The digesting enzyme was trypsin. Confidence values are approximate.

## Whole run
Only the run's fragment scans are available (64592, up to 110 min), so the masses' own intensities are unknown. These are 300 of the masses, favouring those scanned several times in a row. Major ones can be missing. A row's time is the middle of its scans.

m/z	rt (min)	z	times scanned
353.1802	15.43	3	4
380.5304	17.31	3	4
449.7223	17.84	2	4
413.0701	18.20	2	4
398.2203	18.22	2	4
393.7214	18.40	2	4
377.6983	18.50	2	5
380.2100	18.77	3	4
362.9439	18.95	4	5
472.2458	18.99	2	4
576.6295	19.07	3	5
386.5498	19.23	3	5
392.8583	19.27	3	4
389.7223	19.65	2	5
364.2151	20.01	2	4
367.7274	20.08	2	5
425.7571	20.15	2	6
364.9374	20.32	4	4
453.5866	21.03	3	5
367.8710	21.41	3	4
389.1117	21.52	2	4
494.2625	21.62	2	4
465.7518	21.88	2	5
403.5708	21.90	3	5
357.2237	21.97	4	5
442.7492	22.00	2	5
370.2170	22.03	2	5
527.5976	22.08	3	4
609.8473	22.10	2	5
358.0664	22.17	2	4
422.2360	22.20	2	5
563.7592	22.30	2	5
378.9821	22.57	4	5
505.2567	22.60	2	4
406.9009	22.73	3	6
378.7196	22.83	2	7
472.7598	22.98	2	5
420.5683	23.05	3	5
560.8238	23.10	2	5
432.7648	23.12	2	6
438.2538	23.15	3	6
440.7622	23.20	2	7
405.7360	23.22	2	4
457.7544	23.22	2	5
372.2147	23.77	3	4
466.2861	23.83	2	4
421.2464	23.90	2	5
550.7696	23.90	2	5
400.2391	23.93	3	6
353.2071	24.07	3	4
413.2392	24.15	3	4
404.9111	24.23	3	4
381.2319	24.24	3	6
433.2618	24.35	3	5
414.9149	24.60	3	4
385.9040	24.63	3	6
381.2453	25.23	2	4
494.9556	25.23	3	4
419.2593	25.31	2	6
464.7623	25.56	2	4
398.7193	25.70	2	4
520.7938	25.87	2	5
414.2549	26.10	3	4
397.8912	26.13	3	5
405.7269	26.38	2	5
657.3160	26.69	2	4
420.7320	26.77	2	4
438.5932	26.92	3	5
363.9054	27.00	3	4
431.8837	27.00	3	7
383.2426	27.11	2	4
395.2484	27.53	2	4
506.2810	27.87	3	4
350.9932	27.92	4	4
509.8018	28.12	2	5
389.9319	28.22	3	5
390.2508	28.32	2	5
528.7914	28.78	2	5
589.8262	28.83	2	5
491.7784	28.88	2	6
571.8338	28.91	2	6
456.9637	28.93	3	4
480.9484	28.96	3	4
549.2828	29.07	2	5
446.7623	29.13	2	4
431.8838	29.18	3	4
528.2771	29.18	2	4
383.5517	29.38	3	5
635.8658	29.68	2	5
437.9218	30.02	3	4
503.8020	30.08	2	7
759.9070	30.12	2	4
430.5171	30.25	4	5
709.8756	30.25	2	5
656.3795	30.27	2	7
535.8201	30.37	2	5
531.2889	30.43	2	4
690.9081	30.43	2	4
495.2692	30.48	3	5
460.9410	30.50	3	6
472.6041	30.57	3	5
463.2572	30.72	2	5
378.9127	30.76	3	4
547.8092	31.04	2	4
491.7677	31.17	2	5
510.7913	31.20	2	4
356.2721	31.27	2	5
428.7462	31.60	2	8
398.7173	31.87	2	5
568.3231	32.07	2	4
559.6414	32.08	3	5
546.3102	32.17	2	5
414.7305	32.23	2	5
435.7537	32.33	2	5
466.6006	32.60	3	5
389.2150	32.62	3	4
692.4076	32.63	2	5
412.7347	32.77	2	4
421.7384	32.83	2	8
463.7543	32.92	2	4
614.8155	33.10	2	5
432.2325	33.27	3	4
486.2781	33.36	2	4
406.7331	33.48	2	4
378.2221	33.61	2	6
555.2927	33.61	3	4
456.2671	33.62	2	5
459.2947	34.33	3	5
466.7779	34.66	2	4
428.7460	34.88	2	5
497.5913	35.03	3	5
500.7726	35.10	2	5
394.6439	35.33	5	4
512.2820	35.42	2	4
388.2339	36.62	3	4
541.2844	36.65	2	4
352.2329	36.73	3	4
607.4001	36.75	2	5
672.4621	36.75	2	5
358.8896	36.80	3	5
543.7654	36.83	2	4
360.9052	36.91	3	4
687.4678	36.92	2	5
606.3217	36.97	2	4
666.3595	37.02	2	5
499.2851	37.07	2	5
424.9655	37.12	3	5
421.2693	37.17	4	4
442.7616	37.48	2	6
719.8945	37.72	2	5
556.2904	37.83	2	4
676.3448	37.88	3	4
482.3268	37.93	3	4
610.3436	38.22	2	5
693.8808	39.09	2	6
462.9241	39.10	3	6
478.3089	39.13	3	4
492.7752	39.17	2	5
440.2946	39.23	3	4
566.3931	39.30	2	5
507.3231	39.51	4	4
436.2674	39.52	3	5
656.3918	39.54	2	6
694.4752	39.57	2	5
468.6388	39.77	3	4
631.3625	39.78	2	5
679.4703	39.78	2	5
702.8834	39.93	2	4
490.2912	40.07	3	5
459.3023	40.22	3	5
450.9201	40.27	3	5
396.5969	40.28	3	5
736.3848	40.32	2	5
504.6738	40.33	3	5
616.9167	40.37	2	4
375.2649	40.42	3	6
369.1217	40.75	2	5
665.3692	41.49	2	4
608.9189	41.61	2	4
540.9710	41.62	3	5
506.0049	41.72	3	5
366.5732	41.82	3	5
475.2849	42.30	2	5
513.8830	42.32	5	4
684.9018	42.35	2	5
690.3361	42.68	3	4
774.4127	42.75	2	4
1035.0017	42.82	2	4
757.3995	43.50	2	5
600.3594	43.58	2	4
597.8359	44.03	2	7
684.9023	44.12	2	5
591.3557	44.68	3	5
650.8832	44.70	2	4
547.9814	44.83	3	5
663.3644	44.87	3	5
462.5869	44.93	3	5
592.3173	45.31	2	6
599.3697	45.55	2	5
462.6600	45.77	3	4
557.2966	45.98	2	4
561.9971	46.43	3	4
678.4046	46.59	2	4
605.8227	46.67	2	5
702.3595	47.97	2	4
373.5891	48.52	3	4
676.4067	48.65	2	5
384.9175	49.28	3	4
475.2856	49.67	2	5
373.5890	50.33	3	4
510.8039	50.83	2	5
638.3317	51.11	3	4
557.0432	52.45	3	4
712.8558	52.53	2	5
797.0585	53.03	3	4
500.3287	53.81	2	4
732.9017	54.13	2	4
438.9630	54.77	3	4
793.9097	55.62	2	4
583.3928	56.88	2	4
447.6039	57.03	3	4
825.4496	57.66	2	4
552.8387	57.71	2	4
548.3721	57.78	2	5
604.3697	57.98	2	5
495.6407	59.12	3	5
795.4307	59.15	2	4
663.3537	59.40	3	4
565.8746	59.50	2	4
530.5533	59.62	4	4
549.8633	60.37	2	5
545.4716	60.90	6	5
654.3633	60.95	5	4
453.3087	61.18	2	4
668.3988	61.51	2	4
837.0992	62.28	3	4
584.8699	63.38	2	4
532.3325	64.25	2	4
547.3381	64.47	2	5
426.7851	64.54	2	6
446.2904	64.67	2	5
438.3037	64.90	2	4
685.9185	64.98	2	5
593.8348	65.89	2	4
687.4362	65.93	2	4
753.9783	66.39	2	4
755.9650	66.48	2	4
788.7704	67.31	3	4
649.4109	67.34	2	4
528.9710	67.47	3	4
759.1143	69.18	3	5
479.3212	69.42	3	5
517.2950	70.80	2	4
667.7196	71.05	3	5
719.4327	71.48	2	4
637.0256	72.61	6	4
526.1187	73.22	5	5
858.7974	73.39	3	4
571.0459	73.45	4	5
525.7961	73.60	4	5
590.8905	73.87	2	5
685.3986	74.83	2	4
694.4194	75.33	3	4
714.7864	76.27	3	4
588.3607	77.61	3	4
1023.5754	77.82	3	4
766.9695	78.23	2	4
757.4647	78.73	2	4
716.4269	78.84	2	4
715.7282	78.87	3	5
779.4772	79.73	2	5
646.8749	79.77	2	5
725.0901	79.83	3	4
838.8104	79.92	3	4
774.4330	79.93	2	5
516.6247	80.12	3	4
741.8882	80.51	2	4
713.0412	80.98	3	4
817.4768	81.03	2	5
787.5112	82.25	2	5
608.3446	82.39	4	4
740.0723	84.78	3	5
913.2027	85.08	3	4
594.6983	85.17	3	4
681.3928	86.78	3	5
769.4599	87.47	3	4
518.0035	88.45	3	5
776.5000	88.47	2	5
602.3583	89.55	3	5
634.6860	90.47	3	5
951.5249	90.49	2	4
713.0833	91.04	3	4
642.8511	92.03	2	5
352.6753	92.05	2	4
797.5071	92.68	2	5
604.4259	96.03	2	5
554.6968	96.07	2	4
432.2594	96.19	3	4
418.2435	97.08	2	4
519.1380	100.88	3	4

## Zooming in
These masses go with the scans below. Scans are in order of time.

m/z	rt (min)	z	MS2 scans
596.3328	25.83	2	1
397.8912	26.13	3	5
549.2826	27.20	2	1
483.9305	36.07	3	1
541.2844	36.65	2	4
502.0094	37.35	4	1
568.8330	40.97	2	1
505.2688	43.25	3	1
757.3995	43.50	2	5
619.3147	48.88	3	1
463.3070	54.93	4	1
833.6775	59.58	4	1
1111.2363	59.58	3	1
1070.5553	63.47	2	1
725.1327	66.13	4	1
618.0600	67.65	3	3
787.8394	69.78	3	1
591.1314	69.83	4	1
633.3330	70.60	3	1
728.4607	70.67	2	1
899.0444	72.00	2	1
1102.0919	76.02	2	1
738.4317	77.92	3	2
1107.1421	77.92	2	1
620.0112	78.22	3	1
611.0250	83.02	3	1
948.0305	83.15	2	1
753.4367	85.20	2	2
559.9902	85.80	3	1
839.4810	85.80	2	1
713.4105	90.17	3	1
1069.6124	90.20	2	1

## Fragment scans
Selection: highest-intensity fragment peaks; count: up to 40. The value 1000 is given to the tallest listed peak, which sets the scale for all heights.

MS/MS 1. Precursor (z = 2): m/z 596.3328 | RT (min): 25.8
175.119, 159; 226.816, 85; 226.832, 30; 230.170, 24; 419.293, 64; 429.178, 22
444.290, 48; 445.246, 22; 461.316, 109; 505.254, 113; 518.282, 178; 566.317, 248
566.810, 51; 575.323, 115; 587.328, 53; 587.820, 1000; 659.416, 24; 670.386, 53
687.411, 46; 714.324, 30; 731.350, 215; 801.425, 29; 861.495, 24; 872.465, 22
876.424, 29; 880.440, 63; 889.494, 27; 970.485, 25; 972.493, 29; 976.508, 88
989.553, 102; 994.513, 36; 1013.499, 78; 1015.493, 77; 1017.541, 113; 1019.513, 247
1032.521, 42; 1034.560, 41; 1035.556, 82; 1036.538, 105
Assigned peaks: 175.119 (y1), 505.254 (y4), 731.350 (y6), 461.316 (b1), 687.411 (b3), 889.494 (b5), 445.246 (b5^2+), 1017.541 (b6), 714.324 (y6-NH3), 670.386 (b3-NH3), 801.425 (b4-NH3), 872.465 (b5-NH3), 659.416 (a3), 861.495 (a5), 989.553 (a6), 587.328 (precursor-H2O^2+), 587.820 (precursor-NH3^2+), 429.178 (int. PEMA)
What it could be:
1. [+304.2071]-RPEMAQR (90%)

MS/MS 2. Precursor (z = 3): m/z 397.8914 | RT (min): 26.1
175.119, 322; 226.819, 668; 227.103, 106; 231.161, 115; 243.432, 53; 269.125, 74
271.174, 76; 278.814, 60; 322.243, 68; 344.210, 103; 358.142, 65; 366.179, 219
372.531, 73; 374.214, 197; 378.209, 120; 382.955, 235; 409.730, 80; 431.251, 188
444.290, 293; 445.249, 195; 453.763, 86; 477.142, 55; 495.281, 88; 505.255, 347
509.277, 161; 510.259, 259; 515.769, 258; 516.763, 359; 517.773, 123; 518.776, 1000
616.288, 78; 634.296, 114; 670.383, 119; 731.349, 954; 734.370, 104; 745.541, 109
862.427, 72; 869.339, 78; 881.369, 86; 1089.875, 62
The same neutral mass as scan 1, in a different charge state and at about the same time. Recurring here: scan 1's b5^2+, y1, y4 and y6.
Assigned peaks: 175.119 (y1), 374.214 (y3), 505.255 (y4), 634.296 (y5), 731.349 (y6), 366.179 (y6^2+), 231.161 (b1^2+), 344.210 (b3^2+), 409.730 (b4^2+), 445.249 (b5^2+), 509.277 (b6^2+), 616.288 (y5-H2O), 271.174 (b2-NH3^2+), 670.383 (b3-NH3), 358.142 (int. PEM)
What it could be:
1. [+304.2071]-RPEMAQR (99%)

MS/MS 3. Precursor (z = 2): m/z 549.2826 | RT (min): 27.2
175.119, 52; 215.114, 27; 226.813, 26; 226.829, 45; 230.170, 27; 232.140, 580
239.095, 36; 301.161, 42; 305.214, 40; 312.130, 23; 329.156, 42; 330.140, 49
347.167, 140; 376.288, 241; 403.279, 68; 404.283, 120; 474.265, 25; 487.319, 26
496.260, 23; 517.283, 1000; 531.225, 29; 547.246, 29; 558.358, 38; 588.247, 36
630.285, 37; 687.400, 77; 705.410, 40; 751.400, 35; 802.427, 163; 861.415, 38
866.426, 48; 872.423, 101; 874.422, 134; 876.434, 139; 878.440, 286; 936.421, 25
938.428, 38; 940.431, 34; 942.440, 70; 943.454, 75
Assigned peaks: 175.119 (y1), 232.140 (y2), 347.167 (y3), 547.246 (y5), 404.283 (b1), 751.400 (b4), 866.426 (b5), 215.114 (y2-NH3), 329.156 (y3-H2O), 330.140 (y3-NH3), 630.285 (y6-CH4SO), 487.319 (b2-CH4SO), 558.358 (b3-CH4SO), 687.400 (b4-CH4SO), 802.427 (b5-CH4SO), 376.288 (a1), 517.283 (precursor-CH4SO^2+), 305.214 (whole tag)
What it could be:
1. [+304.2071]-VM[+15.9949]AEN[+0.9840]GR (99%)

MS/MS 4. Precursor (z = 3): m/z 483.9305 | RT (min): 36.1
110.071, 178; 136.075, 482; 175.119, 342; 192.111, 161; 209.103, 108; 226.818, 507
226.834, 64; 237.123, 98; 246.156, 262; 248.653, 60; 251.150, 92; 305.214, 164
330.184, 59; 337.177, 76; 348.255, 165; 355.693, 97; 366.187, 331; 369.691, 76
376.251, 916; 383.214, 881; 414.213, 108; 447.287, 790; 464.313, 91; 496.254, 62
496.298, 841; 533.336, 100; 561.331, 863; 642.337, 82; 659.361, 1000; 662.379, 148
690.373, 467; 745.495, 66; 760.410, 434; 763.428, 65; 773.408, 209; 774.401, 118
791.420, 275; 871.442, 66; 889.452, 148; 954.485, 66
Assigned peaks: 175.119 (y1), 246.156 (y2), 383.214 (y3), 192.111 (y3^2+), 496.298 (y4), 248.653 (y4^2+), 659.361 (y5), 330.184 (y5^2+), 760.410 (y6), 889.452 (y7), 376.251 (b1), 447.287 (b2), 561.331 (b3), 690.373 (b4), 791.420 (b5), 954.485 (b6), 366.187 (y3-NH3), 642.337 (y5-NH3), 871.442 (y7-H2O), 773.408 (b5-H2O), 774.401 (b5-NH3), 348.255 (a1), 533.336 (a3), 662.379 (a4), 763.428 (a5), 209.103 (int. HA), 251.150 (int. IH), 414.213 (int. YIH), 110.071 (imm. H), 136.075 (imm. Y), 305.214 (whole tag)
What it could be:
1. [+304.2071]-AANETYIHAR (99%)

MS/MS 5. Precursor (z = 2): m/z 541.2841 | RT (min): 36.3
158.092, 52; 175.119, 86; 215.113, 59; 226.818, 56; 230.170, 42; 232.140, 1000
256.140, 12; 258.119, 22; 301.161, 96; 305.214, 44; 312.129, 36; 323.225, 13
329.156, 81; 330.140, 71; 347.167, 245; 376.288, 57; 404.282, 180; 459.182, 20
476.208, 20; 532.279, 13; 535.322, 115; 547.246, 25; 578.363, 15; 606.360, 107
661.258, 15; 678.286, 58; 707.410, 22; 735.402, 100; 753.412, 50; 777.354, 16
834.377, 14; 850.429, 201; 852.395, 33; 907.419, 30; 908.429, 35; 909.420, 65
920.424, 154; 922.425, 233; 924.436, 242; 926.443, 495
Compared with scan 3, the neutral mass is about 16.00 Da lighter. The peaks in common include scan 3's b1, y1, y2, y3 and y5. Shifted by that mass: scan 3's b4 to 735.402, b5 to 850.429.
Assigned peaks: 175.119 (y1), 232.140 (y2), 347.167 (y3), 476.208 (y4), 547.246 (y5), 678.286 (y6), 404.282 (b1), 535.322 (b2), 606.360 (b3), 735.402 (b4), 850.429 (b5), 158.092 (y1-NH3), 215.113 (y2-NH3), 329.156 (y3-H2O), 330.140 (y3-NH3), 459.182 (y4-NH3), 661.258 (y6-NH3), 376.288 (a1), 578.363 (a3), 707.410 (a4), 532.279 (precursor-H2O^2+), 305.214 (whole tag)
What it could be:
1. [+304.2071]-VMAEN[+0.9840]GR (99%)

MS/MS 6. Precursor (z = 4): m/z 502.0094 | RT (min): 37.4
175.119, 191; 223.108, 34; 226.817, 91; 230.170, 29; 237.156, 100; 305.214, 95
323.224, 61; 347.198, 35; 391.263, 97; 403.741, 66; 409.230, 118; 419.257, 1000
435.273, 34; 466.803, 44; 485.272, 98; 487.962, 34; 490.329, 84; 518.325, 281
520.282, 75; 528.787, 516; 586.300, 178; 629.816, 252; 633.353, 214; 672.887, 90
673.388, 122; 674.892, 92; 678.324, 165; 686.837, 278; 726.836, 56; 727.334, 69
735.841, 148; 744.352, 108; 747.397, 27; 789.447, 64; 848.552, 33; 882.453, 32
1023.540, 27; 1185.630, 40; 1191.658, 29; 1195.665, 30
Assigned peaks: 175.119 (y1), 409.230 (y3), 347.198 (y5^2+), 403.741 (y6^2+), 485.272 (y7^2+), 528.787 (y8^2+), 586.300 (y9^2+), 629.816 (y10^2+), 686.837 (y11^2+), 744.352 (y12^2+), 419.257 (b1), 518.325 (b2), 633.353 (b3), 747.397 (b4), 789.447 (y6-NH3), 678.324 (y11-NH3^2+), 735.841 (y12-NH3^2+), 391.263 (a1), 490.329 (a2), 305.214 (whole tag)
What it could be:
1. [+304.2071]-NVDNSDSYLRQPHR (99%)

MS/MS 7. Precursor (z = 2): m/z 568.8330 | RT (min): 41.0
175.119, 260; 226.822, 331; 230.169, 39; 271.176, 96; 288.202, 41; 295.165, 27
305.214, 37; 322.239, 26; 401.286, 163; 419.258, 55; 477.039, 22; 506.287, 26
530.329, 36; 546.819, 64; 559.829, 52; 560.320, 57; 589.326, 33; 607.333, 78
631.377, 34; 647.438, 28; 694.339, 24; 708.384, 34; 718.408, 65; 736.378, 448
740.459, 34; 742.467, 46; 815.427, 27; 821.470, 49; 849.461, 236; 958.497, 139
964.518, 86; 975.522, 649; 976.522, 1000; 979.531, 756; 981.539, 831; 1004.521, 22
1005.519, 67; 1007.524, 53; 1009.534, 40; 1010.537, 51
Assigned peaks: 175.119 (y1), 288.202 (y2), 401.286 (y3), 530.329 (y4), 631.377 (y5), 718.408 (y6), 419.258 (b1), 506.287 (b2), 607.333 (b3), 736.378 (b4), 849.461 (b5), 271.176 (y2-NH3), 589.326 (b3-H2O), 708.384 (a4), 821.470 (a5), 559.829 (precursor-H2O^2+), 560.320 (precursor-NH3^2+), 305.214 (whole tag)
What it could be:
1. [+304.2071]-NSTEIIR (99%)

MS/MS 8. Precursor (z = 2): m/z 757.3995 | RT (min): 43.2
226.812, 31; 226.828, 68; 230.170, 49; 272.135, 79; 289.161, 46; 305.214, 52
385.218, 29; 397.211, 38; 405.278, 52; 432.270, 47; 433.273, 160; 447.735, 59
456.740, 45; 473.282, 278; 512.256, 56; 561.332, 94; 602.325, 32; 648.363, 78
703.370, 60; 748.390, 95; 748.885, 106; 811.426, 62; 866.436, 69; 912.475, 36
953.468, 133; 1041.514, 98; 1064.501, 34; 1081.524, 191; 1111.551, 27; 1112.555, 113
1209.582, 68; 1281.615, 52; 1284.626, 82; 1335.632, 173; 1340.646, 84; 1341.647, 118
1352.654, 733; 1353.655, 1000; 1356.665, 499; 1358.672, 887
Assigned peaks: 289.161 (y2), 473.282 (y4), 602.325 (y5), 703.370 (y6), 866.436 (y7), 953.468 (y8), 1081.524 (y9), 433.273 (b1), 561.332 (b2), 648.363 (b3), 811.426 (b4), 912.475 (b5), 1041.514 (b6), 1112.555 (b7), 272.135 (y2-NH3), 385.218 (y3-NH3), 1064.501 (y9-NH3), 405.278 (a1), 748.390 (precursor-H2O^2+), 748.885 (precursor-NH3^2+), 305.214 (whole tag)
What it could be:
1. [+304.2071]-QQSYTEALNR (99%)

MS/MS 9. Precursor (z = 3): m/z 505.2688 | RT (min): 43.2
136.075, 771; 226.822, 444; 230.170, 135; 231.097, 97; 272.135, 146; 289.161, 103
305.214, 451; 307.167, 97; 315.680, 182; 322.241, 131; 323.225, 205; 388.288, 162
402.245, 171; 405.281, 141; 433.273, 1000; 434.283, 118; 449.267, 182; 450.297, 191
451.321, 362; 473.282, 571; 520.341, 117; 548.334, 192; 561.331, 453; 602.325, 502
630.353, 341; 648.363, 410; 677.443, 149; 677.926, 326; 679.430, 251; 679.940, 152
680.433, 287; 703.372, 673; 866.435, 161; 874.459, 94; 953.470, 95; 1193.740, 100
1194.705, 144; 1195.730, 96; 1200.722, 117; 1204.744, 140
Same neutral mass as scan 8, in a different charge state and at about the same time. The peaks in common include that scan's b2, b3, y2, y4, y5, y6, y7 and y8.
Assigned peaks: 289.161 (y2), 402.245 (y3), 473.282 (y4), 602.325 (y5), 703.372 (y6), 866.435 (y7), 953.470 (y8), 433.273 (b1), 561.331 (b2), 648.363 (b3), 272.135 (y2-NH3), 630.353 (b3-H2O), 405.281 (a1), 231.097 (int. TE), 136.075 (imm. Y), 305.214 (whole tag)
What it could be:
1. [+304.2071]-QQSYTEALNR (99%)

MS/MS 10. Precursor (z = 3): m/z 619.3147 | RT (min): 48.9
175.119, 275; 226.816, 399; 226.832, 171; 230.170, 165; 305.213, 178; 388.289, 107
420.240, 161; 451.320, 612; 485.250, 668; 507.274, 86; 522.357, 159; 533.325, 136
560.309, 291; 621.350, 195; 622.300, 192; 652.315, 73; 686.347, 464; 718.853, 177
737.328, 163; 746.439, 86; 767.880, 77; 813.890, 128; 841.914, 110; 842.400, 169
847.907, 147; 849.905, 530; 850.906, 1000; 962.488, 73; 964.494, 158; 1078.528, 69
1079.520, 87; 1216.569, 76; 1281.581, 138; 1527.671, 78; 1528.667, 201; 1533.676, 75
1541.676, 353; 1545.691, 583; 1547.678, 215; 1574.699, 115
Assigned peaks: 175.119 (y1), 485.250 (y3), 560.309 (y6^2+), 718.853 (y9^2+), 420.240 (b1), 507.274 (b2), 622.300 (b3), 737.328 (b4), 686.347 (b7^2+), 767.880 (b8^2+), 305.213 (whole tag)
What it could be:
1. [+304.2071]-DSDDSK[+304.2071]DYFR (99%)

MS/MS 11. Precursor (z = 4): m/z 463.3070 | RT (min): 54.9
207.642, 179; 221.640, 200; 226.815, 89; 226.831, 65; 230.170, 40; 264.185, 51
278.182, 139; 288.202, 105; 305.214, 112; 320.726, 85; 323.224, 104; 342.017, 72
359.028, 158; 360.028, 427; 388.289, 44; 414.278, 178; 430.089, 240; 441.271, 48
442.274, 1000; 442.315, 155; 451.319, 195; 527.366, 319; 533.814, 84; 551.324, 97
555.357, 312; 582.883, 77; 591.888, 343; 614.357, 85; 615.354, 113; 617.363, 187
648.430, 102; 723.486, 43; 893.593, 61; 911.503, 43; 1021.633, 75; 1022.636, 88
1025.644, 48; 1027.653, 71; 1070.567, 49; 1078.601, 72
Assigned peaks: 451.319 (y1), 442.315 (y2^2+), 527.366 (y4^2+), 591.888 (y5^2+), 648.430 (y6^2+), 442.274 (b1), 221.640 (b1^2+), 555.357 (b2), 278.182 (b2^2+), 582.883 (y5-H2O^2+), 414.278 (a1), 305.214 (whole tag)
What it could be:
1. [+304.2071]-HILEGLK[+304.2071]K[+304.2071] (70%)
2. [+304.2071]-HLIEGIK[+304.2071]K[+304.2071] (20%)
These differ only by I and L, which have the same mass.

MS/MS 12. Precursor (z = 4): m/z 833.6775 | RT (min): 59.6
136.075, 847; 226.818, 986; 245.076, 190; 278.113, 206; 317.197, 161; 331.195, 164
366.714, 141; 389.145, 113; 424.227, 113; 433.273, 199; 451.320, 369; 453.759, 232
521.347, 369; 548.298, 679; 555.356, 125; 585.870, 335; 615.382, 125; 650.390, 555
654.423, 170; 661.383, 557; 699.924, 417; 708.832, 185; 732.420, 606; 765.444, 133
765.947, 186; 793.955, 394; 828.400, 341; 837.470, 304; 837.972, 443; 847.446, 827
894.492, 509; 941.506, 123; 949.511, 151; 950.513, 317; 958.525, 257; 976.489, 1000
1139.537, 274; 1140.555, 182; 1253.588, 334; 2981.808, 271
Assigned peaks: 451.320 (y1), 521.347 (y4^2+), 585.870 (y5^2+), 650.390 (y6^2+), 699.924 (y7^2+), 765.444 (y8^2+), 793.955 (y9^2+), 837.470 (y10^2+), 894.492 (y11^2+), 958.525 (y12^2+), 433.273 (b1), 548.298 (b2), 661.383 (b3), 732.420 (b4), 847.446 (b5), 976.489 (b6), 1253.588 (b8), 949.511 (y12-H2O^2+), 245.076 (int. DE), 278.113 (int. YN), 136.075 (imm. Y), 765.947 (y8^2+ iso1), 837.972 (y10^2+ iso1)
What it could be:
1. [+304.2071]-QDIADEYNYQNSGMVEEGTK[+304.2071]K[+304.2071] (99%)

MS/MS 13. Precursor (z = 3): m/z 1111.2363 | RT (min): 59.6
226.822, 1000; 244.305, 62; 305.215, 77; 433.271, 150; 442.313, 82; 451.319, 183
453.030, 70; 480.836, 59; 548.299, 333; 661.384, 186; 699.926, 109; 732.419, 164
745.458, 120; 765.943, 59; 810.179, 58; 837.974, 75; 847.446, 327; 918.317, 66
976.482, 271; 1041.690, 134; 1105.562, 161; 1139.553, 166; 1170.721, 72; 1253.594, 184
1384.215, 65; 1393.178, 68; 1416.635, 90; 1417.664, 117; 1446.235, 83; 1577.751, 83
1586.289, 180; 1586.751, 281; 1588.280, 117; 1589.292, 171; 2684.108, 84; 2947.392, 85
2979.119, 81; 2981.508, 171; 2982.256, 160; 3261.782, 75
The same neutral mass as scan 12, at another charge and at about the same time. Shared peaks include that scan's b2, b3, b4, b5, b6, b8, y1 and y7^2+.
Assigned peaks: 451.319 (y1), 442.313 (y2^2+), 1041.690 (y4), 1170.721 (y5), 699.926 (y7^2+), 433.271 (b1), 548.299 (b2), 661.384 (b3), 732.419 (b4), 847.446 (b5), 976.482 (b6), 1139.553 (b7), 1253.594 (b8), 1105.562 (precursor-NH3^3+), 305.215 (whole tag)
What it could be:
1. [+304.2071]-QDIADEYNYQNSGMVEEGTK[+304.2071]K[+304.2071] (99%)

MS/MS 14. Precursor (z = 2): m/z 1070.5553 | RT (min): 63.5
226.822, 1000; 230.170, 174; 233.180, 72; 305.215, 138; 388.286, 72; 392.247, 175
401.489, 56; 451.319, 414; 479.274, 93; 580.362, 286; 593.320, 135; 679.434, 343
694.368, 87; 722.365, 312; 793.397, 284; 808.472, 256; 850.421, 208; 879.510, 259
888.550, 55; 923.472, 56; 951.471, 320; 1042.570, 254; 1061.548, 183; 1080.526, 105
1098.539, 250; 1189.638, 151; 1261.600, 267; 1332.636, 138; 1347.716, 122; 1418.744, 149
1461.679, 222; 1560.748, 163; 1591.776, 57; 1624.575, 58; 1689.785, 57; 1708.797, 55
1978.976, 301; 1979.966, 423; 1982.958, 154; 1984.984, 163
Assigned peaks: 451.319 (y1), 580.362 (y2), 679.434 (y3), 808.472 (y4), 879.510 (y5), 1042.570 (y6), 1189.638 (y7), 1347.716 (y9), 1418.744 (y10), 392.247 (b1), 479.274 (b2), 593.320 (b3), 722.365 (b4), 793.397 (b5), 850.421 (b6), 951.471 (b7), 1098.539 (b8), 1261.600 (b9), 1332.636 (b10), 1461.679 (b11), 1560.748 (b12), 1689.785 (b13), 1080.526 (b8-H2O), 694.368 (a4), 923.472 (a7), 1061.548 (precursor-H2O^2+), 305.215 (whole tag)
What it could be:
1. [+304.2071]-SSNEAGTFYAEVEK[+304.2071] (99%)

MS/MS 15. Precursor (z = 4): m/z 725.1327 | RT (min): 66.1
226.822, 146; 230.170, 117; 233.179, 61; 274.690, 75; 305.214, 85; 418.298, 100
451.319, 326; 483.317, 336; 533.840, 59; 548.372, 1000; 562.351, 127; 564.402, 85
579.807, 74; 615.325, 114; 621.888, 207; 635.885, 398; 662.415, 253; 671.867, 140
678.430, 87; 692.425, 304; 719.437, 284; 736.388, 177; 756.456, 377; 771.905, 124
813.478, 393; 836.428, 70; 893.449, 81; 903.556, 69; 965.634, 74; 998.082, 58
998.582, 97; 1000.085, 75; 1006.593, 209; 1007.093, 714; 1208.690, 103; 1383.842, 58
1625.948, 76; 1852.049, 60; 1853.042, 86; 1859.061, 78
Assigned peaks: 451.319 (y1), 564.402 (y2), 579.807 (b8^2+), 615.325 (b9^2+), 671.867 (b10^2+), 736.388 (b11^2+), 771.905 (b12^2+), 836.428 (b13^2+), 893.449 (b14^2+), 305.214 (whole tag)
What it could be:
1. [+304.2071]-RPPSSDVDAIEAENFESGGALK[+304.2071] (90%)
Another precursor seems to contribute: [+304.2071]-LK[+304.2071]DTGFLQNPK[+304.2071] [z=3] - 548.372 (y2), 662.415 (y3), 903.556 (y5), 1208.690 (y8), 1383.842 (b7), 1625.948 (b9)

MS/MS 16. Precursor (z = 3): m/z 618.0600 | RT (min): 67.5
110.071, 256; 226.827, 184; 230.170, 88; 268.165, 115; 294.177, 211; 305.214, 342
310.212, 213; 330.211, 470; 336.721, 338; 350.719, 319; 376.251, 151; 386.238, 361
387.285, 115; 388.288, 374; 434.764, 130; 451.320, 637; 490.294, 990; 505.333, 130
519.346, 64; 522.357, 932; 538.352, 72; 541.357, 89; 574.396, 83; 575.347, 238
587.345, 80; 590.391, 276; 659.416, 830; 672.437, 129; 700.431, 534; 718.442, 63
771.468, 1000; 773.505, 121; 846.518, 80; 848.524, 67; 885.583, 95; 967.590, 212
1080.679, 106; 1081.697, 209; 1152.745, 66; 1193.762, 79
Assigned peaks: 451.320 (y1), 522.357 (y2), 659.416 (y3), 330.211 (y3^2+), 885.583 (y5), 1081.697 (y7), 541.357 (y7^2+), 1152.745 (y8), 376.251 (b1), 490.294 (b2), 587.345 (b3), 700.431 (b4), 771.468 (b5), 967.590 (b7), 1080.679 (b8), 1193.762 (b9), 505.333 (y2-NH3), 672.437 (a4), 268.165 (int. APV), 310.212 (int. PVI), 110.071 (imm. H), 305.214 (whole tag)
What it could be:
1. [+304.2071]-ANPIAPVIIHAK[+304.2071] (99%)

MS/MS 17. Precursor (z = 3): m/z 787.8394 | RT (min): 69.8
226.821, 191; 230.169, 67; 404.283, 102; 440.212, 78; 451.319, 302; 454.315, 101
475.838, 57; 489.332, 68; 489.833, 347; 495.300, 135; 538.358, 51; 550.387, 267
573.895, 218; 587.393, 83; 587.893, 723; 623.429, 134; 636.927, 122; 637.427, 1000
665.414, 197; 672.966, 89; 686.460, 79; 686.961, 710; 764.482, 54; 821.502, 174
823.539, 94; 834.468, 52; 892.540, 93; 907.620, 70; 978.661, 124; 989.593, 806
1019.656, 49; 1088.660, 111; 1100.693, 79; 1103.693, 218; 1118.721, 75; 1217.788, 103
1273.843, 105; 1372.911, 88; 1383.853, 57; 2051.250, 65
Assigned peaks: 451.319 (y1), 550.387 (y2), 665.414 (y3), 764.482 (y4), 821.502 (y5), 892.540 (y6), 989.593 (y7), 495.300 (y7^2+), 1088.660 (y8), 1383.853 (y11), 404.283 (b1), 907.620 (b3), 454.315 (b3^2+), 978.661 (b4), 489.833 (b4^2+), 538.358 (b5^2+), 587.893 (b6^2+), 1273.843 (b7), 637.427 (b7^2+), 1372.911 (b8), 686.961 (b8^2+), 440.212 (int. PAGVD)
What it could be:
1. [+304.2071]-VAK[+304.2071]APVVVPAGVDVK[+304.2071] (99%)

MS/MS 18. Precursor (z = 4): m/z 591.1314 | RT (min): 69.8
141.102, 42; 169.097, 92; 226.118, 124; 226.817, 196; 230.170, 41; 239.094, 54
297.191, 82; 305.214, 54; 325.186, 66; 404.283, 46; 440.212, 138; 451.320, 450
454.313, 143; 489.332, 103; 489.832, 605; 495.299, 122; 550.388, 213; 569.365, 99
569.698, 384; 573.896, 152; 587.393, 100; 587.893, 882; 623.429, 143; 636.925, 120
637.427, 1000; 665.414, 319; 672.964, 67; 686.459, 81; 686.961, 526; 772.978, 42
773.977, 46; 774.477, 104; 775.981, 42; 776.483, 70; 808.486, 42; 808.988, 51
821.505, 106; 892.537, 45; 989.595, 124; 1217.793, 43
Same neutral mass as scan 17, at another charge and at about the same time. The peaks in common include scan 17's b8^2+, y1, y2, y3, y5, y6, y7 and y7^2+.
Assigned peaks: 451.320 (y1), 550.388 (y2), 665.414 (y3), 821.505 (y5), 892.537 (y6), 989.595 (y7), 495.299 (y7^2+), 404.283 (b1), 454.313 (b3^2+), 489.832 (b4^2+), 587.893 (b6^2+), 637.427 (b7^2+), 686.961 (b8^2+), 141.102 (int. AP-CO), 169.097 (int. AP), 226.118 (int. PAG), 325.186 (int. VPAG), 440.212 (int. PAGVD), 305.214 (whole tag)
What it could be:
1. [+304.2071]-VAK[+304.2071]APVVVPAGVDVK[+304.2071] (99%)

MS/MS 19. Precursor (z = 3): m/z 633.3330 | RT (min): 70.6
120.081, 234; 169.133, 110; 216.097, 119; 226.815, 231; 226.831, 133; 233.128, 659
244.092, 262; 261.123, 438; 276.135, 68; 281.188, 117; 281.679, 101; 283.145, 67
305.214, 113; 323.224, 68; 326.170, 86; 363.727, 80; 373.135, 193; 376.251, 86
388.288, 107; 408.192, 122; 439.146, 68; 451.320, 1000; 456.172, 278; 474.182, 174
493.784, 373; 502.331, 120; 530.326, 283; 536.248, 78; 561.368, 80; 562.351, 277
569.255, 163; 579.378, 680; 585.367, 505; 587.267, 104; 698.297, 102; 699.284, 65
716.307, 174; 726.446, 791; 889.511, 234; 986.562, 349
Assigned peaks: 451.320 (y1), 579.378 (y2), 726.446 (y3), 363.727 (y3^2+), 889.511 (y4), 986.562 (y5), 493.784 (y5^2+), 244.092 (b2), 373.135 (b3), 474.182 (b4), 587.267 (b5), 716.307 (b6), 561.368 (y2-H2O), 562.351 (y2-NH3), 281.679 (y2-NH3^2+), 456.172 (b4-H2O), 569.255 (b5-H2O), 698.297 (b6-H2O), 699.284 (b6-NH3), 216.097 (a2), 233.128 (int. PY-CO), 261.123 (int. PY), 276.135 (int. FQ), 326.170 (int. EPV), 408.192 (int. PYF), 536.248 (int. PYFQ), 120.081 (imm. F), 305.214 (whole tag)
What it could be:
1. NEETLEPVPYFQK[+304.2071] (99%)

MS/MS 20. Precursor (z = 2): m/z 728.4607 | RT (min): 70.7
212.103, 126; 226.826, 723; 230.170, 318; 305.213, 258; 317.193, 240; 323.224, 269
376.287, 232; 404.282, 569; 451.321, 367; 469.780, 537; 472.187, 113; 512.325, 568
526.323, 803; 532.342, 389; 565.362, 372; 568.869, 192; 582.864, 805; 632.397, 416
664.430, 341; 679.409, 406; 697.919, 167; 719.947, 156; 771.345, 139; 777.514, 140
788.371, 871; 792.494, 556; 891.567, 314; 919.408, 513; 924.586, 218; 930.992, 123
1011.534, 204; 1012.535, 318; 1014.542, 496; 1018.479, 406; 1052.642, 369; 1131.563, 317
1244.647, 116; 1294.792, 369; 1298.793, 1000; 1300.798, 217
Assigned peaks: 451.321 (y1), 565.362 (y2), 664.430 (y3), 777.514 (y4), 924.586 (y5), 1052.642 (y6), 404.282 (b1), 532.342 (b2), 679.409 (b3), 792.494 (b4), 891.567 (b5), 376.287 (a1), 719.947 (precursor-NH3^2+), 305.213 (whole tag)
What it could be:
1. [+304.2071]-VQFIVNK[+304.2071] (99%)

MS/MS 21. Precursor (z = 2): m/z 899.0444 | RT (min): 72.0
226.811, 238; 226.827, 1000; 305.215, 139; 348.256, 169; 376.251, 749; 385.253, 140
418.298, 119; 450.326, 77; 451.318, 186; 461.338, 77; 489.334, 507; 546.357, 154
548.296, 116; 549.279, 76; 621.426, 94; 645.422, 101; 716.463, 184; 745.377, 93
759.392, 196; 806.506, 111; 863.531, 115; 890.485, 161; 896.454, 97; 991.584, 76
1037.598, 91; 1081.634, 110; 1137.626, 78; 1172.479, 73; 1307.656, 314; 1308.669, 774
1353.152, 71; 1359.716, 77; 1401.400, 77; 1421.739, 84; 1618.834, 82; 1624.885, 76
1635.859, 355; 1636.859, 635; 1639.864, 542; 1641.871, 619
Assigned peaks: 451.318 (y1), 621.426 (y3), 806.506 (y5), 1081.634 (y7), 418.298 (b1), 546.357 (b2), 645.422 (b3), 716.463 (b4), 863.531 (b5), 991.584 (b6), 305.215 (whole tag)
What it could be:
1. [+304.2071]-LQVAFQGQGIK[+304.2071] (90%)

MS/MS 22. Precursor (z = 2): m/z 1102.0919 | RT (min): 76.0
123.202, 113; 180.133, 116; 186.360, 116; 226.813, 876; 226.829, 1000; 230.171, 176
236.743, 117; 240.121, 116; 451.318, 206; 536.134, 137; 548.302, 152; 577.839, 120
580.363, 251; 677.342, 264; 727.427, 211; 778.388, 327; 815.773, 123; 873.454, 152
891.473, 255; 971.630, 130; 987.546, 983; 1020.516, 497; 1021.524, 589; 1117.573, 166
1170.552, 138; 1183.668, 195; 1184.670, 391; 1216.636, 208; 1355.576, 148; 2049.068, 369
Assigned peaks: 451.318 (y1), 580.363 (y2), 727.427 (y3), 987.546 (y5), 1183.668 (y7), 548.302 (b2), 677.342 (b3), 778.388 (b4), 891.473 (b5), 1020.516 (b6), 1117.573 (b7), 1216.636 (b8), 1021.524 (b6 iso1)
What it could be:
1. [+304.2071]-NEETLEPVPYFQ[+0.9840]K[+304.2071] (99%)

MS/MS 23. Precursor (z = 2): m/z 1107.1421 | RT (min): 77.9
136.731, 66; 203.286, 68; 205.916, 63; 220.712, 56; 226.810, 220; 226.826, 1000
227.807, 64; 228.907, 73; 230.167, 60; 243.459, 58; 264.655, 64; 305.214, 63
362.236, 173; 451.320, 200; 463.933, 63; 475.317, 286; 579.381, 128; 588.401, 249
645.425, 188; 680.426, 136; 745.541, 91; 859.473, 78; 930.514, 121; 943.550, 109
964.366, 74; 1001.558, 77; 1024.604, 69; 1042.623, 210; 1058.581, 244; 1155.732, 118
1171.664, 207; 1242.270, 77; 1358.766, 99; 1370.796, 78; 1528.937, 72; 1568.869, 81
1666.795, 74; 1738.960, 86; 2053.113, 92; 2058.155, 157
Assigned peaks: 451.320 (y1), 579.381 (y2), 680.426 (y3), 930.514 (y5), 1001.558 (y6), 1058.581 (y7), 1171.664 (y8), 1568.869 (y12), 1738.960 (y14), 362.236 (b1), 475.317 (b2), 588.401 (b3), 645.425 (b4), 943.550 (b7), 1042.623 (b8), 1370.796 (b12), 1024.604 (b8-H2O), 305.214 (whole tag)
What it could be:
1. [+304.2071]-GILGPNSVLGASYTQK[+304.2071] (99%)

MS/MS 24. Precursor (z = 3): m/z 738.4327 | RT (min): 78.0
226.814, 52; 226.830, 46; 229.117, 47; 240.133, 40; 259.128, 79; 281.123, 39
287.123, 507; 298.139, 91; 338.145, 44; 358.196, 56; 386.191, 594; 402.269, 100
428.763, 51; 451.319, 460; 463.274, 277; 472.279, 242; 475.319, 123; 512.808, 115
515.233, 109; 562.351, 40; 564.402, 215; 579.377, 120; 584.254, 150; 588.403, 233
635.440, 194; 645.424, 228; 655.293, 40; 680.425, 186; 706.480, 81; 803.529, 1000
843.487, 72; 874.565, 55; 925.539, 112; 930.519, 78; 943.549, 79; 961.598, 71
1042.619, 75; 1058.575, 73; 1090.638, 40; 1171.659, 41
Same neutral mass as scan 23, at another charge and at about the same time. Shared peaks include scan 23's b7, b8, y1, y2, y3, y5, y7 and y8.
Assigned peaks: 451.319 (y1), 579.377 (y2), 680.425 (y3), 843.487 (y4), 930.519 (y5), 1058.575 (y7), 1171.659 (y8), 475.319 (b2), 588.403 (b3), 645.424 (b4), 943.549 (b7), 1042.619 (b8), 562.351 (y2-NH3), 925.539 (b7-H2O)
What it could be:
1. [+304.2071]-GILGPNSVLGASYTQK[+304.2071] (99%)

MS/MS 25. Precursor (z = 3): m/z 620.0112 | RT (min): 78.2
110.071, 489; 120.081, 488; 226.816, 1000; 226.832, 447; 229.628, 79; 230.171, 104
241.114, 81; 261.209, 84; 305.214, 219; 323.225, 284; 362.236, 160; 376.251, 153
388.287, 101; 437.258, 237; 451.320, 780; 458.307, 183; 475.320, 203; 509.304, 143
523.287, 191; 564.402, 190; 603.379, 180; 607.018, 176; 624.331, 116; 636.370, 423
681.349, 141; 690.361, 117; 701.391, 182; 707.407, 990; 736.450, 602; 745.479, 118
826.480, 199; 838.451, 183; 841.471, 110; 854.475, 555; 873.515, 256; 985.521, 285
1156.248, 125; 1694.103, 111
Assigned peaks: 451.320 (y1), 564.402 (y2), 736.450 (y4), 873.515 (y5), 437.258 (y5^2+), 523.287 (b2), 636.370 (b3), 707.407 (b4), 854.475 (b5), 985.521 (b6), 826.480 (a5), 110.071 (imm. H), 120.081 (imm. F), 305.214 (whole tag)
What it could be:
1. [+304.2071]-SMLAFMHDGIK[+304.2071] (99%)

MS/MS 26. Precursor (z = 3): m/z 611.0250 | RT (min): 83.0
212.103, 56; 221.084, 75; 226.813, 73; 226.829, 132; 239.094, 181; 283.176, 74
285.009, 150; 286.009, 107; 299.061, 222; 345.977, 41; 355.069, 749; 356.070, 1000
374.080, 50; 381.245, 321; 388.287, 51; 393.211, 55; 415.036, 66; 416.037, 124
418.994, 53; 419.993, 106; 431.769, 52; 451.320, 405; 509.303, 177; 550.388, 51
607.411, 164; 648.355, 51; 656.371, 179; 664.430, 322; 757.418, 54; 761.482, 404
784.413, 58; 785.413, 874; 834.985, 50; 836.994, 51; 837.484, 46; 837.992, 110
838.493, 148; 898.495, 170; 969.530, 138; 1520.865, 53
Assigned peaks: 451.320 (y1), 550.388 (y2), 607.411 (y3), 664.430 (y4), 761.482 (y5), 381.245 (y5^2+), 431.769 (y6^2+), 509.303 (b2), 656.371 (b3), 785.413 (b4), 898.495 (b5), 969.530 (b6), 757.418 (a4), 212.103 (int. PGG)
What it could be:
1. [+304.2071]-GFFEIATPGGVK[+304.2071] (99%)

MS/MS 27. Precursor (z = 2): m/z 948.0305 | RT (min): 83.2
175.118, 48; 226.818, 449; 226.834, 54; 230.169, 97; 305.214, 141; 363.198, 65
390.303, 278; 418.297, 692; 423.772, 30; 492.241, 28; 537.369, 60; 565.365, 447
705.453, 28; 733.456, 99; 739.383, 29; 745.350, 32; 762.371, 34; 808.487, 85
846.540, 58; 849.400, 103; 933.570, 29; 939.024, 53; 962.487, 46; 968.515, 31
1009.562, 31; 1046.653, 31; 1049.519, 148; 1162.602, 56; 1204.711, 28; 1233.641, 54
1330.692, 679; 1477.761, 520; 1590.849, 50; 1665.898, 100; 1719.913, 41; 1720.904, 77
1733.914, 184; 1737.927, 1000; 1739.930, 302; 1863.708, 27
Assigned peaks: 175.118 (y1), 363.198 (y3), 492.241 (y4), 762.371 (y7), 849.400 (y8), 962.487 (y9), 1049.519 (y10), 1162.602 (y11), 1233.641 (y12), 1330.692 (y13), 1477.761 (y14), 739.383 (y14^2+), 418.297 (b1), 565.365 (b2), 733.456 (b4), 846.540 (b5), 933.570 (b6), 1046.653 (b7), 745.350 (y7-NH3), 390.303 (a1), 537.369 (a2), 939.024 (precursor-H2O^2+), 305.214 (whole tag)
What it could be:
1. [+304.2071]-IFPAISLSAAQETSR (99%)

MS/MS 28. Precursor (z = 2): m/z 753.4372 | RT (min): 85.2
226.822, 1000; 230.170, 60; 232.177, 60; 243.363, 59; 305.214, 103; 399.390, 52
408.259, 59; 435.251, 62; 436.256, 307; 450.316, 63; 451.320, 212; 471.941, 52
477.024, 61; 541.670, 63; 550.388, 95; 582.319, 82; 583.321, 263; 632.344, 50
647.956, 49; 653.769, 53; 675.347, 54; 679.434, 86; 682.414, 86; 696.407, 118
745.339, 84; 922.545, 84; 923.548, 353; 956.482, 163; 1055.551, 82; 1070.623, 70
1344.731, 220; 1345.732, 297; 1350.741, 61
Assigned peaks: 451.320 (y1), 550.388 (y2), 679.434 (y3), 923.548 (y5), 1070.623 (y6), 436.256 (b1), 583.321 (b2), 956.482 (b5), 1055.551 (b6), 408.259 (a1), 305.214 (whole tag)
What it could be:
1. [+304.2071]-MFPFEVK[+304.2071] (99%)

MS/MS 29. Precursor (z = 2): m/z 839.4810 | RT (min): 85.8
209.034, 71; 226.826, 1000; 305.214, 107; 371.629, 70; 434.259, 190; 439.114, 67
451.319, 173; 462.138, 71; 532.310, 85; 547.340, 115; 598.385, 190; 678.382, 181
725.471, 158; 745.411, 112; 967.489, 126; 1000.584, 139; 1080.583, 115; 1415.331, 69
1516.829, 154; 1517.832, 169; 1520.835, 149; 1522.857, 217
Assigned peaks: 451.319 (y1), 598.385 (y2), 1000.584 (y6), 434.259 (b1), 547.340 (b2), 678.382 (b3), 967.489 (b6), 1080.583 (b7), 305.214 (whole tag)
What it could be:
1. [+304.2071]-ELMMGTIFK[+304.2071] (60%)
2. [+304.2071]-ELMMGTLFK[+304.2071] (35%)
These differ only by I and L, which have the same mass.

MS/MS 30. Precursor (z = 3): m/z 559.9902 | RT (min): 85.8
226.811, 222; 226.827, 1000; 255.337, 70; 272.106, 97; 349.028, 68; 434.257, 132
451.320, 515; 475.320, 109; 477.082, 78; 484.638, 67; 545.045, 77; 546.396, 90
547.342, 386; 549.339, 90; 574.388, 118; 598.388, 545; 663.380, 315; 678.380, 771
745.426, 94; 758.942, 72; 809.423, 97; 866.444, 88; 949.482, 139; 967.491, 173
Assigned peaks: 451.320 (y1), 598.388 (y2), 434.257 (b1), 547.342 (b2), 678.380 (b3), 809.423 (b4), 866.444 (b5), 967.491 (b6), 949.482 (b6-H2O)
What it could be:
1. [+304.2071]-ELMMGTIFK[+304.2071] (60%)
2. [+304.2071]-ELMMGTLFK[+304.2071] (35%)
These differ only by I and L, which have the same mass.

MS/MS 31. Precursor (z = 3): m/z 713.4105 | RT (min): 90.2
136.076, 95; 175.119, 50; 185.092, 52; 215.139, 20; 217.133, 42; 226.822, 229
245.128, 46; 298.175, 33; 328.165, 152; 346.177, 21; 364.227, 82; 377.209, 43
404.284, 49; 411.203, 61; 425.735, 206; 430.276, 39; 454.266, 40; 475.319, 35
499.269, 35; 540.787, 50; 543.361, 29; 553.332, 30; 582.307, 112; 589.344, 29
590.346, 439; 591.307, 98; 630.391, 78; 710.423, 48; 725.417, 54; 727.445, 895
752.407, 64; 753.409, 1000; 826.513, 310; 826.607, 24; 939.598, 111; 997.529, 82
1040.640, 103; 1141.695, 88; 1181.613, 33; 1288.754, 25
Assigned peaks: 175.119 (y1), 430.276 (y4), 543.361 (y5), 630.391 (y6), 727.445 (y7), 364.227 (y7^2+), 826.513 (y8), 939.598 (y9), 1040.640 (y10), 1141.695 (y11), 1288.754 (y12), 404.284 (b1), 475.319 (b2), 590.346 (b3), 753.409 (b4), 997.529 (b6), 710.423 (y7-NH3), 1181.613 (b8-H2O), 725.417 (a4), 185.092 (int. PS), 215.139 (int. TL), 217.133 (int. PF-CO), 245.128 (int. PF), 298.175 (int. PSL), 328.165 (int. PFT-H2O), 346.177 (int. PFT), 454.266 (int. PSLGV), 553.332 (int. PSLGVV), 136.076 (imm. Y)
What it could be:
1. [+304.2071]-VADYPFTTLVPSLGVVR (99%)

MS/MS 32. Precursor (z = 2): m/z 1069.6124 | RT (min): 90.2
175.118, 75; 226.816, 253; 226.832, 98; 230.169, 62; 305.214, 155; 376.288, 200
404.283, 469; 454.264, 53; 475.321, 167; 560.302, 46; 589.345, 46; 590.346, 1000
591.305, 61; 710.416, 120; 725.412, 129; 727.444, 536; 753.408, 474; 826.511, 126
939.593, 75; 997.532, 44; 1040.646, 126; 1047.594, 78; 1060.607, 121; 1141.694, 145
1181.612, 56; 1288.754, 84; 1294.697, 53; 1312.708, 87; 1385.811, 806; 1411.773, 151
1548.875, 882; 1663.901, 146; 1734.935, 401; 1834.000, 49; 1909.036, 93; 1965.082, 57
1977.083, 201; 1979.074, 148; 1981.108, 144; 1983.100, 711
The same neutral mass as scan 31, at another charge and at about the same time. The peaks in common include scan 31's b6, y1, y7, y8, y9, y10, y11 and y12.
Assigned peaks: 175.118 (y1), 727.444 (y7), 826.511 (y8), 939.593 (y9), 1040.646 (y10), 1141.694 (y11), 1288.754 (y12), 1385.811 (y13), 1548.875 (y14), 1663.901 (y15), 1734.935 (y16), 404.283 (b1), 475.321 (b2), 590.346 (b3), 753.408 (b4), 997.532 (b6), 1312.708 (b9), 1411.773 (b10), 710.416 (y7-NH3), 1181.612 (b8-H2O), 1294.697 (b9-H2O), 376.288 (a1), 725.412 (a4), 1060.607 (precursor-H2O^2+), 454.264 (int. PSLGV), 560.302 (int. PFTTL), 305.214 (whole tag)
What it could be:
1. [+304.2071]-VADYPFTTLVPSLGVVR (99%)

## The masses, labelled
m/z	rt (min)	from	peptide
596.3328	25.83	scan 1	[+304.2071]-RPEMAQR
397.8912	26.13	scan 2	[+304.2071]-RPEMAQR
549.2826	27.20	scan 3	[+304.2071]-VM[+15.9949]AEN[+0.9840]GR
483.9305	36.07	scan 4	[+304.2071]-AANETYIHAR
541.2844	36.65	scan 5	[+304.2071]-VMAEN[+0.9840]GR
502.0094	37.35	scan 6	[+304.2071]-NVDNSDSYLRQPHR
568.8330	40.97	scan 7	[+304.2071]-NSTEIIR
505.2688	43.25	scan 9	[+304.2071]-QQSYTEALNR
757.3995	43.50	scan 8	[+304.2071]-QQSYTEALNR
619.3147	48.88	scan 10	[+304.2071]-DSDDSK[+304.2071]DYFR
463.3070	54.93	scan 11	[+304.2071]-HILEGLK[+304.2071]K[+304.2071] (I or L uncertain)
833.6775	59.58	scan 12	[+304.2071]-QDIADEYNYQNSGMVEEGTK[+304.2071]K[+304.2071]
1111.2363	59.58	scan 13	[+304.2071]-QDIADEYNYQNSGMVEEGTK[+304.2071]K[+304.2071]
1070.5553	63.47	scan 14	[+304.2071]-SSNEAGTFYAEVEK[+304.2071]
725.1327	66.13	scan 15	[+304.2071]-RPPSSDVDAIEAENFESGGALK[+304.2071]
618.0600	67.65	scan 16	[+304.2071]-ANPIAPVIIHAK[+304.2071]
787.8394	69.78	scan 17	[+304.2071]-VAK[+304.2071]APVVVPAGVDVK[+304.2071]
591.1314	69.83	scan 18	[+304.2071]-VAK[+304.2071]APVVVPAGVDVK[+304.2071]
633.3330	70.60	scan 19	NEETLEPVPYFQK[+304.2071]
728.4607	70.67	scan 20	[+304.2071]-VQFIVNK[+304.2071]
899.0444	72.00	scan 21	[+304.2071]-LQVAFQGQGIK[+304.2071]
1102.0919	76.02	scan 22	[+304.2071]-NEETLEPVPYFQ[+0.9840]K[+304.2071]
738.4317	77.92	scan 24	[+304.2071]-GILGPNSVLGASYTQK[+304.2071]
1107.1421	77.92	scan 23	[+304.2071]-GILGPNSVLGASYTQK[+304.2071]
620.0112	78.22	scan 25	[+304.2071]-SMLAFMHDGIK[+304.2071]
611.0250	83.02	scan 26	[+304.2071]-GFFEIATPGGVK[+304.2071]
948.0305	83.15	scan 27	[+304.2071]-IFPAISLSAAQETSR
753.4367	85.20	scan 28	[+304.2071]-MFPFEVK[+304.2071]
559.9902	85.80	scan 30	[+304.2071]-ELMMGTIFK[+304.2071] (I or L uncertain)
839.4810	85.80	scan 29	[+304.2071]-ELMMGTIFK[+304.2071] (I or L uncertain)
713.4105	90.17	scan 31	[+304.2071]-VADYPFTTLVPSLGVVR
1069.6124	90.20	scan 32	[+304.2071]-VADYPFTTLVPSLGVVR